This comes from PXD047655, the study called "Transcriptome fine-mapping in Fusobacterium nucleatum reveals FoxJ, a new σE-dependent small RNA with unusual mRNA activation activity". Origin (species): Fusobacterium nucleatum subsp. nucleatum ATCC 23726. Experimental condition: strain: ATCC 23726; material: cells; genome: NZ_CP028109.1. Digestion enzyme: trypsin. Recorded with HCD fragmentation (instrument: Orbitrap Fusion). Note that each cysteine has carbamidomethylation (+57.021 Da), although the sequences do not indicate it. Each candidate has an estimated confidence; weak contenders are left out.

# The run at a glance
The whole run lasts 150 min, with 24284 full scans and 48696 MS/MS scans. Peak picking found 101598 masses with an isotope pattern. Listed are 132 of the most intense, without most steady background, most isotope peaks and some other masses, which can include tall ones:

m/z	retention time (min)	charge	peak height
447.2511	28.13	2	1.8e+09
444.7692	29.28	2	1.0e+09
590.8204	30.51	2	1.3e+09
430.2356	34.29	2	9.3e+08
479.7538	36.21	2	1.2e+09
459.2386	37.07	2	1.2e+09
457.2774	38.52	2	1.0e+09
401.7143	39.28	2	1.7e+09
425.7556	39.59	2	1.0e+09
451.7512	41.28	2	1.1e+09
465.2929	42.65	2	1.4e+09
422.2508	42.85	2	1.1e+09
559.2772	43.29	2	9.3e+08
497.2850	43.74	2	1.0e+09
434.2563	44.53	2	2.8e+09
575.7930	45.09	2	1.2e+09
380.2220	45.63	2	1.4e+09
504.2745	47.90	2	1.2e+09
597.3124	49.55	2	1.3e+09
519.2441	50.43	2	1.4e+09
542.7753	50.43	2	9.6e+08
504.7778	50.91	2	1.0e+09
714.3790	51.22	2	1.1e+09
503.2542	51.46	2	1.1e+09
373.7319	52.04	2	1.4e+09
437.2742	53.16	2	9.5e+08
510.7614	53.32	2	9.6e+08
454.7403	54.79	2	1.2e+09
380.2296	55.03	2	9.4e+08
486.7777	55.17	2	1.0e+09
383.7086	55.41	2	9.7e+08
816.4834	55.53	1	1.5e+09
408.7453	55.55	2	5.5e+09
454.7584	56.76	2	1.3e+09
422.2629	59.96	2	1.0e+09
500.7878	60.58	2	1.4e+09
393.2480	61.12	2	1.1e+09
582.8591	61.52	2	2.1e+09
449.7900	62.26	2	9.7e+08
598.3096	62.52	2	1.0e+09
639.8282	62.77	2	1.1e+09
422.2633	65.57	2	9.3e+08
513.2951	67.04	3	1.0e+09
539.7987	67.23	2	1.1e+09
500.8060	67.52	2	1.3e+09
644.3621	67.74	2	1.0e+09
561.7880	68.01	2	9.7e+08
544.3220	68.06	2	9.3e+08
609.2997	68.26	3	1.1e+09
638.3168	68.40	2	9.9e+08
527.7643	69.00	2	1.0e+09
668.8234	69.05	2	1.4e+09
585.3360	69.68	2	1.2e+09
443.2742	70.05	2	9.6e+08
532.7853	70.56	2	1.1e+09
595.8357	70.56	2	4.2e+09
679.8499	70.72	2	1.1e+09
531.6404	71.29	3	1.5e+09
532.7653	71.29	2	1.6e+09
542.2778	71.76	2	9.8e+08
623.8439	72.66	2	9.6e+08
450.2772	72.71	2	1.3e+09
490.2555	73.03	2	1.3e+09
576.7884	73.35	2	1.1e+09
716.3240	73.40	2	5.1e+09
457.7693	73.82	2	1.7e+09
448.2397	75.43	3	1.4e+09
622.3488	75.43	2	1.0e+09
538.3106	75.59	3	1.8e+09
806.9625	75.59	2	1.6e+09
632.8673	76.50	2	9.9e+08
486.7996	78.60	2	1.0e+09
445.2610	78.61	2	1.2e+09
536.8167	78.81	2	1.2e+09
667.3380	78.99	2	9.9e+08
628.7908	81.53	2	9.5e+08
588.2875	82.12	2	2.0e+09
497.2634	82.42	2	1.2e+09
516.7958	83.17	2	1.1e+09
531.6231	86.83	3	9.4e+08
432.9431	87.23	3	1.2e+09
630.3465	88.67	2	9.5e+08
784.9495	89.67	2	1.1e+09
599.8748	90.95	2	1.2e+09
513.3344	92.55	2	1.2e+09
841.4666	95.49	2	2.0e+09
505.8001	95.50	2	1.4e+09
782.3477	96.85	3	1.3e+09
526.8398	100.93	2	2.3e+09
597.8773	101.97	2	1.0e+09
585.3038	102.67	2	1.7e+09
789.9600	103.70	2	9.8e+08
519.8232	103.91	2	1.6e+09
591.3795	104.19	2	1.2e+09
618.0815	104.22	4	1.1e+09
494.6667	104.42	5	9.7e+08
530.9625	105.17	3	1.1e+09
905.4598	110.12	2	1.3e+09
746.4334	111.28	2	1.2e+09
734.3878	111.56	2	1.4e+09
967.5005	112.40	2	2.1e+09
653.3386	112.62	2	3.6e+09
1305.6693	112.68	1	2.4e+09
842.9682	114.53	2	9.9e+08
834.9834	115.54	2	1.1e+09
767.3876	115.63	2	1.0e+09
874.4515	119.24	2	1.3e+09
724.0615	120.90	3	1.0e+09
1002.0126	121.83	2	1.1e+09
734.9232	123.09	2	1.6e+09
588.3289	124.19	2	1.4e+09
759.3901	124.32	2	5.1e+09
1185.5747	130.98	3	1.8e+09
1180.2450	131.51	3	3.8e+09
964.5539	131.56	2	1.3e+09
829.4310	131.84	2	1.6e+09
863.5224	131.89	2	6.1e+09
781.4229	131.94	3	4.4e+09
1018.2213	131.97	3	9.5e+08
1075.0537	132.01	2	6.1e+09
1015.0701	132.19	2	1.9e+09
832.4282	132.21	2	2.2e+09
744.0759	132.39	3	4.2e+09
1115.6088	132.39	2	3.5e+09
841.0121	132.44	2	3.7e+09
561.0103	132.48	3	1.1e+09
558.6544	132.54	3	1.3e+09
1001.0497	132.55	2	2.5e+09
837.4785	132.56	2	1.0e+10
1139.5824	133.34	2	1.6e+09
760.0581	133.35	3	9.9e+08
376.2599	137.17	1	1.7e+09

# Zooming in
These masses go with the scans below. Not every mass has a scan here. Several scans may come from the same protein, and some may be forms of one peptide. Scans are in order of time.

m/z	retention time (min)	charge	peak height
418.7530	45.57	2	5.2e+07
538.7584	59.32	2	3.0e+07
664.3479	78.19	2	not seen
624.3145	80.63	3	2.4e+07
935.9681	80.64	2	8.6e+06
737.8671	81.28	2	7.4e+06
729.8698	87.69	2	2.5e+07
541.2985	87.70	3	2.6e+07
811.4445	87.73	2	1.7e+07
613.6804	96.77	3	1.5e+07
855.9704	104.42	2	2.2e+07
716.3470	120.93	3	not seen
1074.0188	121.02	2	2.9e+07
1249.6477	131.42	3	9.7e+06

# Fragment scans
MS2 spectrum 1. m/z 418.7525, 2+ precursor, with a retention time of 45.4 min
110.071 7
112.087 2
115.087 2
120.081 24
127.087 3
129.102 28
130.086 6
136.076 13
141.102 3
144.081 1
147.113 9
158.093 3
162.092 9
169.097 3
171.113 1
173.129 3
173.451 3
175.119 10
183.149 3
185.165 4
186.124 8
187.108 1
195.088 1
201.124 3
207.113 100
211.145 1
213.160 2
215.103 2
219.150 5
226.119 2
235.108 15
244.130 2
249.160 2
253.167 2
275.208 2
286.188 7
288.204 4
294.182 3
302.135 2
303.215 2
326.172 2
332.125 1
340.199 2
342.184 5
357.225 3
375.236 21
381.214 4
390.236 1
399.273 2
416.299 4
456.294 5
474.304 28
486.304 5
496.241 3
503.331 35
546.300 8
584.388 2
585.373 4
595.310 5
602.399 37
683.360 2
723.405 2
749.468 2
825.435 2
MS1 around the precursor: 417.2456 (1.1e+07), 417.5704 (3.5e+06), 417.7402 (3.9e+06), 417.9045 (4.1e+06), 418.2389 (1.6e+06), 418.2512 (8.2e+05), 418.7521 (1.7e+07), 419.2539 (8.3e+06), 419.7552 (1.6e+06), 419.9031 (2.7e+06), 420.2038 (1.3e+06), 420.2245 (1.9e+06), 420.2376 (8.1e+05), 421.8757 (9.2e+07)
Shortlist:
* SFVSLRK (prob. 0.99)
Source protein: Glutamyl-tRNA(Gln) amidotransferase subunit A (gatA, Q8R679)
Assignments: 112.09 (immonium R-NH3), 120.08 (immonium F), 129.10 (y1-H2O), 130.09 (y1-NH3), 147.11 (y1), 169.10 (internal VS-H2O), 173.13 (internal SL-CO), 187.11 (internal VS), 201.12 (internal SL), 207.11 (a2), 235.11 (b2), 286.19 (y2-NH3), 303.22 (y2), 357.23 (internal SLR), 375.24 (y6++), 399.27 (y3-NH3), 416.30 (y3), 456.29 (internal VSLR), 486.30 (y4-NH3), 503.33 (y4), 584.39 (y5-H2O), 585.37 (y5-NH3), 602.40 (y5), 749.47 (y6)

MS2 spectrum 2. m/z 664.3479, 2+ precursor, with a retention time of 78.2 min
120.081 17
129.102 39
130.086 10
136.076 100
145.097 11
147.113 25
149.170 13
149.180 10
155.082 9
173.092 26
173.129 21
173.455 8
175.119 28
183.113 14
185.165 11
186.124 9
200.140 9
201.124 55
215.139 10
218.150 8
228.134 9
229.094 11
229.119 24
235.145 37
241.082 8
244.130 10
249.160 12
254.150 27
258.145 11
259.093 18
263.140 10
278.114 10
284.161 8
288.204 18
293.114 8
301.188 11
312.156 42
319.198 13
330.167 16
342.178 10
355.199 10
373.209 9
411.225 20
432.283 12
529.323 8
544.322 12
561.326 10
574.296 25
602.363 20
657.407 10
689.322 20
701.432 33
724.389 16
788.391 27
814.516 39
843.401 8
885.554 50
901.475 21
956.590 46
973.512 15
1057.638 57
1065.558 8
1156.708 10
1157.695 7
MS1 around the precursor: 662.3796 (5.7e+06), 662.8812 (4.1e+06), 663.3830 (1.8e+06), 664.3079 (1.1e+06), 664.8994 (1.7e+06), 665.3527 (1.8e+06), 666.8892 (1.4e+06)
Shortlist:
* VYNNLYELTAK (prob. 0.99)
Source protein: Glutamyl-tRNA(Gln) amidotransferase subunit A (gatA, Q8R679)
Assignments: 129.10 (y1-H2O), 130.09 (y1-NH3), 136.08 (immonium Y), 147.11 (y1), 200.14 (y2-H2O), 201.12 (y2-NH3), 218.15 (y2), 235.15 (a2), 263.14 (b2), 301.19 (y3-H2O), 319.20 (y3), 342.18 (internal NNL), 432.28 (y4), 561.33 (y5), 724.39 (y6), 1065.56 (y9)

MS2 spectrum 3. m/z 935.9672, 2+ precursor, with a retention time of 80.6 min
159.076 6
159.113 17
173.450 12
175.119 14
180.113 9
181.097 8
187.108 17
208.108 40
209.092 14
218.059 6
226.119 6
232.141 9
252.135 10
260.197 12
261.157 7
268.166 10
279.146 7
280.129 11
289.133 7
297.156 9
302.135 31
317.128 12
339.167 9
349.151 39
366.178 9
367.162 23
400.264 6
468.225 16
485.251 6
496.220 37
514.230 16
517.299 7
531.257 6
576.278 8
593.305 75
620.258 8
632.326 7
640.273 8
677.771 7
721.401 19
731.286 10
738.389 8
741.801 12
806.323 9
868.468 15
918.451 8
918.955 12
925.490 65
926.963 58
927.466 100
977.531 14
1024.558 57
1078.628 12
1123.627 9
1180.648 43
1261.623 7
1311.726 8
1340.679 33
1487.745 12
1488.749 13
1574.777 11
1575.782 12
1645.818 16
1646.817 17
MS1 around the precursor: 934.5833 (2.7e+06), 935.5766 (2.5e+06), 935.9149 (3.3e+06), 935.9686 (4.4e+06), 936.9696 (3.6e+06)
Shortlist:
* QPASFCGVVGFKPTYGR (prob. 0.99)
Source protein: Glutamyl-tRNA(Gln) amidotransferase subunit A (gatA, Q8R679)
Assignments: 159.08 (internal AS), 175.12 (y1), 208.11 (b2-H2O), 209.09 (b2-NH3), 218.06 (internal CG), 226.12 (b2), 232.14 (y2), 279.15 (b3-H2O), 280.13 (b3-NH3), 297.16 (b3), 317.13 (internal CGV), 366.18 (b4-H2O), 367.16 (b4-NH3), 514.23 (b5-NH3), 531.26 (b5), 576.28 (y5-NH3), 593.31 (y5), 721.40 (y6), 731.29 (b7-NH3), 868.47 (y7), 925.49 (y8), 926.96 (precursor-H2O++), 927.47 (precursor-H2O++ M+1), 1024.56 (y9), 1123.63 (y10), 1180.65 (y11), 1340.68 (y12), 1487.75 (y13), 1488.75 (y13 M+1), 1574.78 (y14), 1575.78 (y14 M+1), 1645.82 (y15), 1646.82 (y15 M+1)

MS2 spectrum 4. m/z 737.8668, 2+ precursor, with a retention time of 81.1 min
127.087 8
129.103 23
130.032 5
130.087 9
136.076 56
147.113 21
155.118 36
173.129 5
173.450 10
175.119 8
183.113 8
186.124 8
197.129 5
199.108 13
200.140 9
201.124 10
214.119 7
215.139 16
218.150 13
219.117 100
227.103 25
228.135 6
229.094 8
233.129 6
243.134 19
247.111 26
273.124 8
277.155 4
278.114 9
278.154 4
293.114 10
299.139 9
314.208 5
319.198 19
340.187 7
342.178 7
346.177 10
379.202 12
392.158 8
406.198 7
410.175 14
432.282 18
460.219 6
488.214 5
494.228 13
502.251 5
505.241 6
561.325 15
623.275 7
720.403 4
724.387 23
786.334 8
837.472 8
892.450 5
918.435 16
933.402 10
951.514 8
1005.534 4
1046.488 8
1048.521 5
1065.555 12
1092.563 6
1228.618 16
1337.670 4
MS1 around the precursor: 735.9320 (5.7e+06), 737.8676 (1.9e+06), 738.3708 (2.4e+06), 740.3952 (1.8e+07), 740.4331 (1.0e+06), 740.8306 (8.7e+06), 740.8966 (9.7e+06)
Against scan 2, this peptide measures about 147.04 Da heavier. The peaks in common include that scan's y1, y2, y3, y4, y5, y6 and y9. Shifted by that mass: scan 2's b2 to 410.18 (b3 here).
Shortlist:
* M(+15.99)VYNNLYELTAK (prob. 0.99)
Source protein: Glutamyl-tRNA(Gln) amidotransferase subunit A (gatA, Q8R679)
Assignments: 129.10 (y1-H2O), 130.09 (y1-NH3), 136.08 (immonium Y), 147.11 (y1), 183.11 (b2-CH4SO), 197.13 (internal LT-H2O), 200.14 (y2-H2O), 201.12 (y2-NH3), 215.14 (internal LT), 218.15 (y2), 219.12 (a2), 228.14 (internal NL), 229.09 (internal NN), 243.13 (internal EL), 247.11 (b2), 277.16 (internal LY), 278.11 (internal YN), 293.11 (internal YE), 319.20 (y3), 342.18 (internal NNL), 346.18 (b3-CH4SO), 392.16 (internal YNN), 406.20 (internal LYE), 410.18 (b3), 432.28 (y4), 460.22 (b4-CH4SO), 505.24 (internal YNNL), 561.33 (y5), 724.39 (y6), 837.47 (y7), 951.51 (y8), 1065.56 (y9), 1228.62 (y10)

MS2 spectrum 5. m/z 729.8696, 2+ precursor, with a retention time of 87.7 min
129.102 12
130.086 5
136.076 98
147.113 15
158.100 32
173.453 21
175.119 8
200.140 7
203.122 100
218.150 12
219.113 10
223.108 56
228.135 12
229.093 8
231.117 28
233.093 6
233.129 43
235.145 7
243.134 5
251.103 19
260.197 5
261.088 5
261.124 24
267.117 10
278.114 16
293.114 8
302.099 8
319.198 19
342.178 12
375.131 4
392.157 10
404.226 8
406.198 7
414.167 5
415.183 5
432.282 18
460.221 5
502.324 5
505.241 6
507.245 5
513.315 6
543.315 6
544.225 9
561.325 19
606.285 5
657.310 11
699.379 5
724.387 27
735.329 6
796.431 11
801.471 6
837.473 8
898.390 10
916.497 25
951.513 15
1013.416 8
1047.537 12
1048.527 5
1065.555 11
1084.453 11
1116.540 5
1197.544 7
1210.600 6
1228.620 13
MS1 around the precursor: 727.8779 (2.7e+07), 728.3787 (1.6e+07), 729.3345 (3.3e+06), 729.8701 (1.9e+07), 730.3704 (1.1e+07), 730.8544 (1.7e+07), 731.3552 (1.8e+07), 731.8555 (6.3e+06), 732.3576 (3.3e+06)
Compared with scan 4, the neutral mass is about 15.99 Da lighter. The peaks in common include that scan's y3, y4, y5, y6, y7, y8, y9 and y10. Moved by the same mass: scan 4's b2 to 231.12.
Shortlist:
* MVYNNLYELTAK (prob. 0.99)
Source protein: Glutamyl-tRNA(Gln) amidotransferase subunit A (gatA, Q8R679)
Assignments: 129.10 (y1-H2O), 130.09 (y1-NH3), 136.08 (immonium Y), 147.11 (y1), 200.14 (y2-H2O), 203.12 (a2), 218.15 (y2), 228.14 (internal NL), 229.09 (internal NN), 231.12 (b2), 243.13 (internal EL), 278.11 (internal YN), 293.11 (internal YE), 319.20 (y3), 342.18 (internal NNL), 392.16 (internal YNN), 406.20 (internal LYE), 432.28 (y4), 505.24 (internal YNNL), 507.25 (internal YELT), 543.32 (y5-H2O), 561.33 (y5), 724.39 (y6), 837.47 (y7), 951.51 (y8), 1048.53 (y9-NH3), 1065.56 (y9), 1228.62 (y10)

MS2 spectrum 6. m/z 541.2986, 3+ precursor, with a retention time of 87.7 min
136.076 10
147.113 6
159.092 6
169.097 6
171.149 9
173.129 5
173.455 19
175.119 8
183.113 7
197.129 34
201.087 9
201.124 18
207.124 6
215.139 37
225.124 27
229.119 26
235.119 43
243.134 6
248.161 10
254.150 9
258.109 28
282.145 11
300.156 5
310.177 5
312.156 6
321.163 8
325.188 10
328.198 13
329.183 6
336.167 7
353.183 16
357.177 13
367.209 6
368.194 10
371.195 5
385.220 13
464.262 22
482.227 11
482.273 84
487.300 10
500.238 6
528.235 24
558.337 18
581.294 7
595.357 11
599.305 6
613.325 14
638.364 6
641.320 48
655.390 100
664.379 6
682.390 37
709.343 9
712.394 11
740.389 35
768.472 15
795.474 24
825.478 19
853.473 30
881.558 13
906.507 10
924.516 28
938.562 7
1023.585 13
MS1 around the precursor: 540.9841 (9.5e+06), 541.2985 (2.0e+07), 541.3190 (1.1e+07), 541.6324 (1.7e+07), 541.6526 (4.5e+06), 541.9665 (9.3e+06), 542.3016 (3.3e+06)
Shortlist:
* ELGAEVVEISLPHTK (prob. 0.99)
Source protein: Glutamyl-tRNA(Gln) amidotransferase subunit A (gatA, Q8R679)
Assignments: 147.11 (y1), 215.14 (a2), 225.12 (b2-H2O), 243.13 (b2), 248.16 (y2), 258.11 (internal GAE), 282.15 (b3-H2O), 300.16 (b3), 336.17 (internal PHT), 353.18 (b4-H2O), 357.18 (internal GAEV), 367.21 (y3-H2O), 368.19 (y3-NH3), 371.20 (b4), 385.22 (y3), 464.26 (y4-H2O), 482.23 (b5-H2O), 482.27 (y4), 500.24 (b5), 581.29 (b6-H2O), 595.36 (y5), 599.31 (b6), 664.38 (y6-H2O), 682.39 (y6), 795.47 (y7), 906.51 (y8-H2O), 924.52 (y8), 1023.59 (y9)
Another precursor seems to contribute: RCPNLVLLPAAQIR, charge 3, m/z 540.98; its peaks: 175.12 (y1), 487.30 (y4), 528.24 (b4), 558.34 (y5), 641.32 (b5), 655.39 (y6), 740.39 (b6), 768.47 (y7), 853.47 (b7), 881.56 (y8)

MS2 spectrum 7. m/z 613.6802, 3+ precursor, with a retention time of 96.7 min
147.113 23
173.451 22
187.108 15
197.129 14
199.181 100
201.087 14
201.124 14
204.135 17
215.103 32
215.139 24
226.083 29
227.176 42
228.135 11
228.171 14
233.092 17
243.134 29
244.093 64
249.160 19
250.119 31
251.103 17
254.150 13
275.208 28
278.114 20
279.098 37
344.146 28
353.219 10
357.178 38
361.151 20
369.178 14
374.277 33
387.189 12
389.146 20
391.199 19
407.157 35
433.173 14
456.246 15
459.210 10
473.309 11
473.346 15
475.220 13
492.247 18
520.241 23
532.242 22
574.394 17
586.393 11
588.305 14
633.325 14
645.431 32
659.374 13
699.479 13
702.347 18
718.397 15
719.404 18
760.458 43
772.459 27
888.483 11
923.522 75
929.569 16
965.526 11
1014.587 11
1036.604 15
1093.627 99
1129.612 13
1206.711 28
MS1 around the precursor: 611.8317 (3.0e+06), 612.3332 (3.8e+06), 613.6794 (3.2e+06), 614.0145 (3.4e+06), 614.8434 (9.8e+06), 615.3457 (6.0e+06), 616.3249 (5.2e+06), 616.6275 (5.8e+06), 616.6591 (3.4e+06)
Shortlist:
* ILENYIGIYDATVVKK (prob. 0.99)
Source protein: Glutamyl-tRNA(Gln) amidotransferase subunit A (gatA, Q8R679)
Assignments: 147.11 (y1), 199.18 (a2), 227.18 (b2), 275.21 (y2), 357.18 (internal LEN), 374.28 (y3), 387.19 (internal DATV), 389.15 (internal ENY-H2O), 391.20 (internal NYI), 407.16 (internal ENY), 473.35 (y4), 520.24 (internal LENY), 574.39 (y5), 633.33 (b5), 645.43 (y6), 760.46 (y7), 923.52 (y8), 1036.60 (y9), 1093.63 (y10), 1206.71 (y11)

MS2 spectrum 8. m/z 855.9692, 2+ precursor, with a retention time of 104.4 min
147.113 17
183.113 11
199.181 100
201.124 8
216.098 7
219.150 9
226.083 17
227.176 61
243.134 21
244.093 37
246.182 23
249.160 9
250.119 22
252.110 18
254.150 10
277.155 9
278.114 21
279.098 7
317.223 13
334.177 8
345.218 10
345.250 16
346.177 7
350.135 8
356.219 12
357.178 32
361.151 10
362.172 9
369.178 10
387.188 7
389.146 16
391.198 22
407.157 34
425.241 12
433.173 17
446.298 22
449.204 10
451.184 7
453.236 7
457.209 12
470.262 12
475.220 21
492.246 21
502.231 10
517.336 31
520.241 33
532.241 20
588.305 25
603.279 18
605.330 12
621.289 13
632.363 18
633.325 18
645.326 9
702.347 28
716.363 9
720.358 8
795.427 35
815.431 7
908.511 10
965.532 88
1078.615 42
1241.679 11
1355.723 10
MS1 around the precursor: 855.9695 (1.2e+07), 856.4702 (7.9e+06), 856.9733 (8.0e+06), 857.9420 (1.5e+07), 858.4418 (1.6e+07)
Relative to scan 7, this peptide measures about 128.09 Da lighter. The peaks in common include scan 7's b2, b5 and y1. Shifted by that mass: that scan's y3 to 246.18 (y2 here), y4 to 345.25 (y3 here), y5 to 446.30 (y4 here), y6 to 517.34 (y5 here), y7 to 632.36 (y6 here).
Shortlist:
* ILENYIGIYDATVVK (prob. 0.99)
Source protein: Glutamyl-tRNA(Gln) amidotransferase subunit A (gatA, Q8R679)
Assignments: 147.11 (y1), 183.11 (internal TV-H2O), 199.18 (a2), 201.12 (internal TV), 216.10 (internal EN-CO), 226.08 (internal EN-H2O), 227.18 (b2), 243.13 (internal LE), 244.09 (internal EN), 246.18 (y2), 249.16 (internal YI-CO), 250.12 (internal NY-CO), 277.16 (internal YI), 278.11 (internal NY), 279.10 (internal YD), 334.18 (internal YIG), 345.25 (y3), 350.14 (internal YDA), 356.22 (b3), 357.18 (internal LEN), 387.19 (internal DATV), 389.15 (internal ENY-H2O), 391.20 (internal NYI), 407.16 (internal ENY), 446.30 (y4), 449.20 (internal GIYD), 451.18 (internal YDAT), 453.24 (b4-NH3), 470.26 (b4), 517.34 (y5), 520.24 (internal LENY), 605.33 (a5), 632.36 (y6), 633.33 (b5), 795.43 (y7), 908.51 (y8), 965.53 (y9), 1078.62 (y10), 1241.68 (y11), 1355.72 (y12)

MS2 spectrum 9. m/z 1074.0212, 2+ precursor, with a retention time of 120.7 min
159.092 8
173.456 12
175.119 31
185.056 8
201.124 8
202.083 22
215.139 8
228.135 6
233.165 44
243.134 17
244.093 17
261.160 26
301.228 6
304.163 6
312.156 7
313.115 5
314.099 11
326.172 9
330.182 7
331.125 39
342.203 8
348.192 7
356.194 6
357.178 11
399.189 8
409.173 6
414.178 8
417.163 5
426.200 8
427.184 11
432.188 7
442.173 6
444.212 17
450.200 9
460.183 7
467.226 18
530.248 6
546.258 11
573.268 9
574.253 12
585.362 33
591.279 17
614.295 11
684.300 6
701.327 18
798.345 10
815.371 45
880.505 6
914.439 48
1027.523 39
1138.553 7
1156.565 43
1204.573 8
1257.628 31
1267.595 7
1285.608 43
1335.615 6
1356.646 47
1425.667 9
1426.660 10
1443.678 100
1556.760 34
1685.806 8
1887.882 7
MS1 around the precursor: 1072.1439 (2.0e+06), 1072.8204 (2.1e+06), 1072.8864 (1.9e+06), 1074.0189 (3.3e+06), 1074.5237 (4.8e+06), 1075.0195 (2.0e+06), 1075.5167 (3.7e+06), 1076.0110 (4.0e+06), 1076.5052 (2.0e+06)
Shortlist:
* FLSNELSAEEIVNSFYER (prob. 0.99)
Source protein: Glutamyl-tRNA(Gln) amidotransferase subunit A (gatA, Q8R679)
Assignments: 175.12 (y1), 201.12 (internal LS), 202.08 (internal SN), 215.14 (internal EL-CO), 233.17 (a2), 243.13 (internal EL), 244.09 (internal NE), 261.16 (b2), 304.16 (y2), 313.12 (internal SNE-H2O), 330.18 (b3-H2O), 331.13 (internal SNE), 342.20 (internal EIV), 348.19 (b3), 357.18 (internal NEL), 417.16 (internal SAEE), 444.21 (internal LSNE), 450.20 (y3-NH3), 467.23 (y3), 573.27 (b5-H2O), 574.25 (b5-NH3), 591.28 (b5), 614.30 (y4), 684.30 (y5-NH3), 701.33 (y5), 798.35 (y6-NH3), 815.37 (y6), 914.44 (y7), 1027.52 (y8), 1138.55 (y9-H2O), 1156.57 (y9), 1267.60 (y10-H2O), 1285.61 (y10), 1356.65 (y11), 1425.67 (y12-H2O), 1426.66 (y12-NH3), 1443.68 (y12), 1556.76 (y13), 1685.81 (y14)

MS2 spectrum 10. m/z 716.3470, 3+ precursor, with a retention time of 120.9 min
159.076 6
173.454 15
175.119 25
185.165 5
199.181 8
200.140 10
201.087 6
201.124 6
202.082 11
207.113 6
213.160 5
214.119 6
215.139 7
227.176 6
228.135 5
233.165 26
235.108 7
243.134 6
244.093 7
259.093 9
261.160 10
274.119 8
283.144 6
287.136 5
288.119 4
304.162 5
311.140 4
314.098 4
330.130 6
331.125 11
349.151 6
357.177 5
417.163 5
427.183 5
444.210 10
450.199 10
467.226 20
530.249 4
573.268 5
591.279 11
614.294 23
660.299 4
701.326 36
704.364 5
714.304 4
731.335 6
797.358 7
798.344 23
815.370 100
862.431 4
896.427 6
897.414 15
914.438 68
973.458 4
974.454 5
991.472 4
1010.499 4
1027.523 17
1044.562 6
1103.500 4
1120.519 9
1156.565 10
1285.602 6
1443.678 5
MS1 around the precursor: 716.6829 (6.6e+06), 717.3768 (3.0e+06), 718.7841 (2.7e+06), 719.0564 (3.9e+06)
The same neutral mass as scan 9, in a different charge state and at about the same time. The peaks in common include that scan's y4, y5, y6, y7, y8, y9, y10 and y12.
Shortlist:
* FLSNELSAEEIVNSFYER (prob. 0.99)
Source protein: Glutamyl-tRNA(Gln) amidotransferase subunit A (gatA, Q8R679)
Assignments: 159.08 (internal SA), 175.12 (y1), 185.17 (internal IV-CO), 201.09 (internal AE), 201.12 (internal LS), 202.08 (internal SN), 207.11 (internal SF-CO), 213.16 (internal IV), 214.12 (internal VN), 215.14 (internal EL-CO), 233.17 (a2), 235.11 (internal SF), 243.13 (internal EL), 244.09 (internal NE), 259.09 (internal EE), 261.16 (b2), 283.14 (internal FY-CO), 287.14 (y2-NH3), 288.12 (internal SAE), 304.16 (y2), 311.14 (internal FY), 330.13 (internal AEE), 331.13 (internal SNE), 349.15 (internal NSF), 357.18 (internal NEL), 417.16 (internal SAEE), 444.21 (internal LSNE), 450.20 (y3-NH3), 467.23 (y3), 573.27 (b5-H2O), 591.28 (b5), 614.29 (y4), 701.33 (y5), 704.36 (b6), 797.36 (y6-H2O), 798.34 (y6-NH3), 815.37 (y6), 862.43 (b8), 896.43 (y7-H2O), 897.41 (y7-NH3), 914.44 (y7), 973.46 (b9-H2O), 974.45 (b9-NH3), 991.47 (b9), 1010.50 (y8-NH3), 1027.52 (y8), 1103.50 (b10-NH3), 1120.52 (b10), 1156.57 (y9), 1285.60 (y10), 1443.68 (y12)

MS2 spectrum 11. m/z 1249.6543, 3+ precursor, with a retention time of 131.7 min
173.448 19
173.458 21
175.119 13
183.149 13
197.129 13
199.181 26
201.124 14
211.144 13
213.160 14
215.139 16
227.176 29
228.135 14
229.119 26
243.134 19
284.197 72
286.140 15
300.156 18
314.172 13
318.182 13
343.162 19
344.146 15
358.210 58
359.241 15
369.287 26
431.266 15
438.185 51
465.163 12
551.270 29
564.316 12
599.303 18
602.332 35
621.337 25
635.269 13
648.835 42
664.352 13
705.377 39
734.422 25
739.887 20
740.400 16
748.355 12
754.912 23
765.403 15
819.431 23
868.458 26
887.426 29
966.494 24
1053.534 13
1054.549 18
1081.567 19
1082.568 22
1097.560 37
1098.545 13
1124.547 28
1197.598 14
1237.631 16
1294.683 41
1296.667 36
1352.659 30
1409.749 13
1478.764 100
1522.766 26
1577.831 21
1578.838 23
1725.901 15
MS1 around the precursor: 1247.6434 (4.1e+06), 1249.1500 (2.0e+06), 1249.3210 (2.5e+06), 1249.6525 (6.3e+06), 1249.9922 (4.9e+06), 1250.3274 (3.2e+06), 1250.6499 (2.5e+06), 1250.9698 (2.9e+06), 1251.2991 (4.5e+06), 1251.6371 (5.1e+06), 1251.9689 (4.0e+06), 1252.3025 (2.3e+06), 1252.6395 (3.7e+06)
Shortlist: unidentified

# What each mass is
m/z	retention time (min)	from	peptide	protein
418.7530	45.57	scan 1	SFVSLRK	gatA
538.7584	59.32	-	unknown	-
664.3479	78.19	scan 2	VYNNLYELTAK	gatA
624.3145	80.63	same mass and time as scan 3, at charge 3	QPASFCGVVGFKPTYGR	gatA
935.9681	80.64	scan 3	QPASFCGVVGFKPTYGR	gatA
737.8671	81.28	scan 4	M(+15.99)VYNNLYELTAK	gatA
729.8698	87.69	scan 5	MVYNNLYELTAK	gatA
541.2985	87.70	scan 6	ELGAEVVEISLPHTK	gatA
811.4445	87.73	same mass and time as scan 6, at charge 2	ELGAEVVEISLPHTK	gatA
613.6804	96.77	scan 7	ILENYIGIYDATVVKK	gatA
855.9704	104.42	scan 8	ILENYIGIYDATVVK	gatA
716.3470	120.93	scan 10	FLSNELSAEEIVNSFYER	gatA
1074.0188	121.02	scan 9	FLSNELSAEEIVNSFYER	gatA
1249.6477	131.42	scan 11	unknown	-

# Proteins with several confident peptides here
- Scans 1, 2, 3, 4, 5, 6, 7, 8, 9 and 10: 8 peptides of Glutamyl-tRNA(Gln) amidotransferase subunit A (gatA, Q8R679). These scans cover residues 1-12, 18-35, 45-51, 98-113, 184-200 and 292-306 of its 487 residues.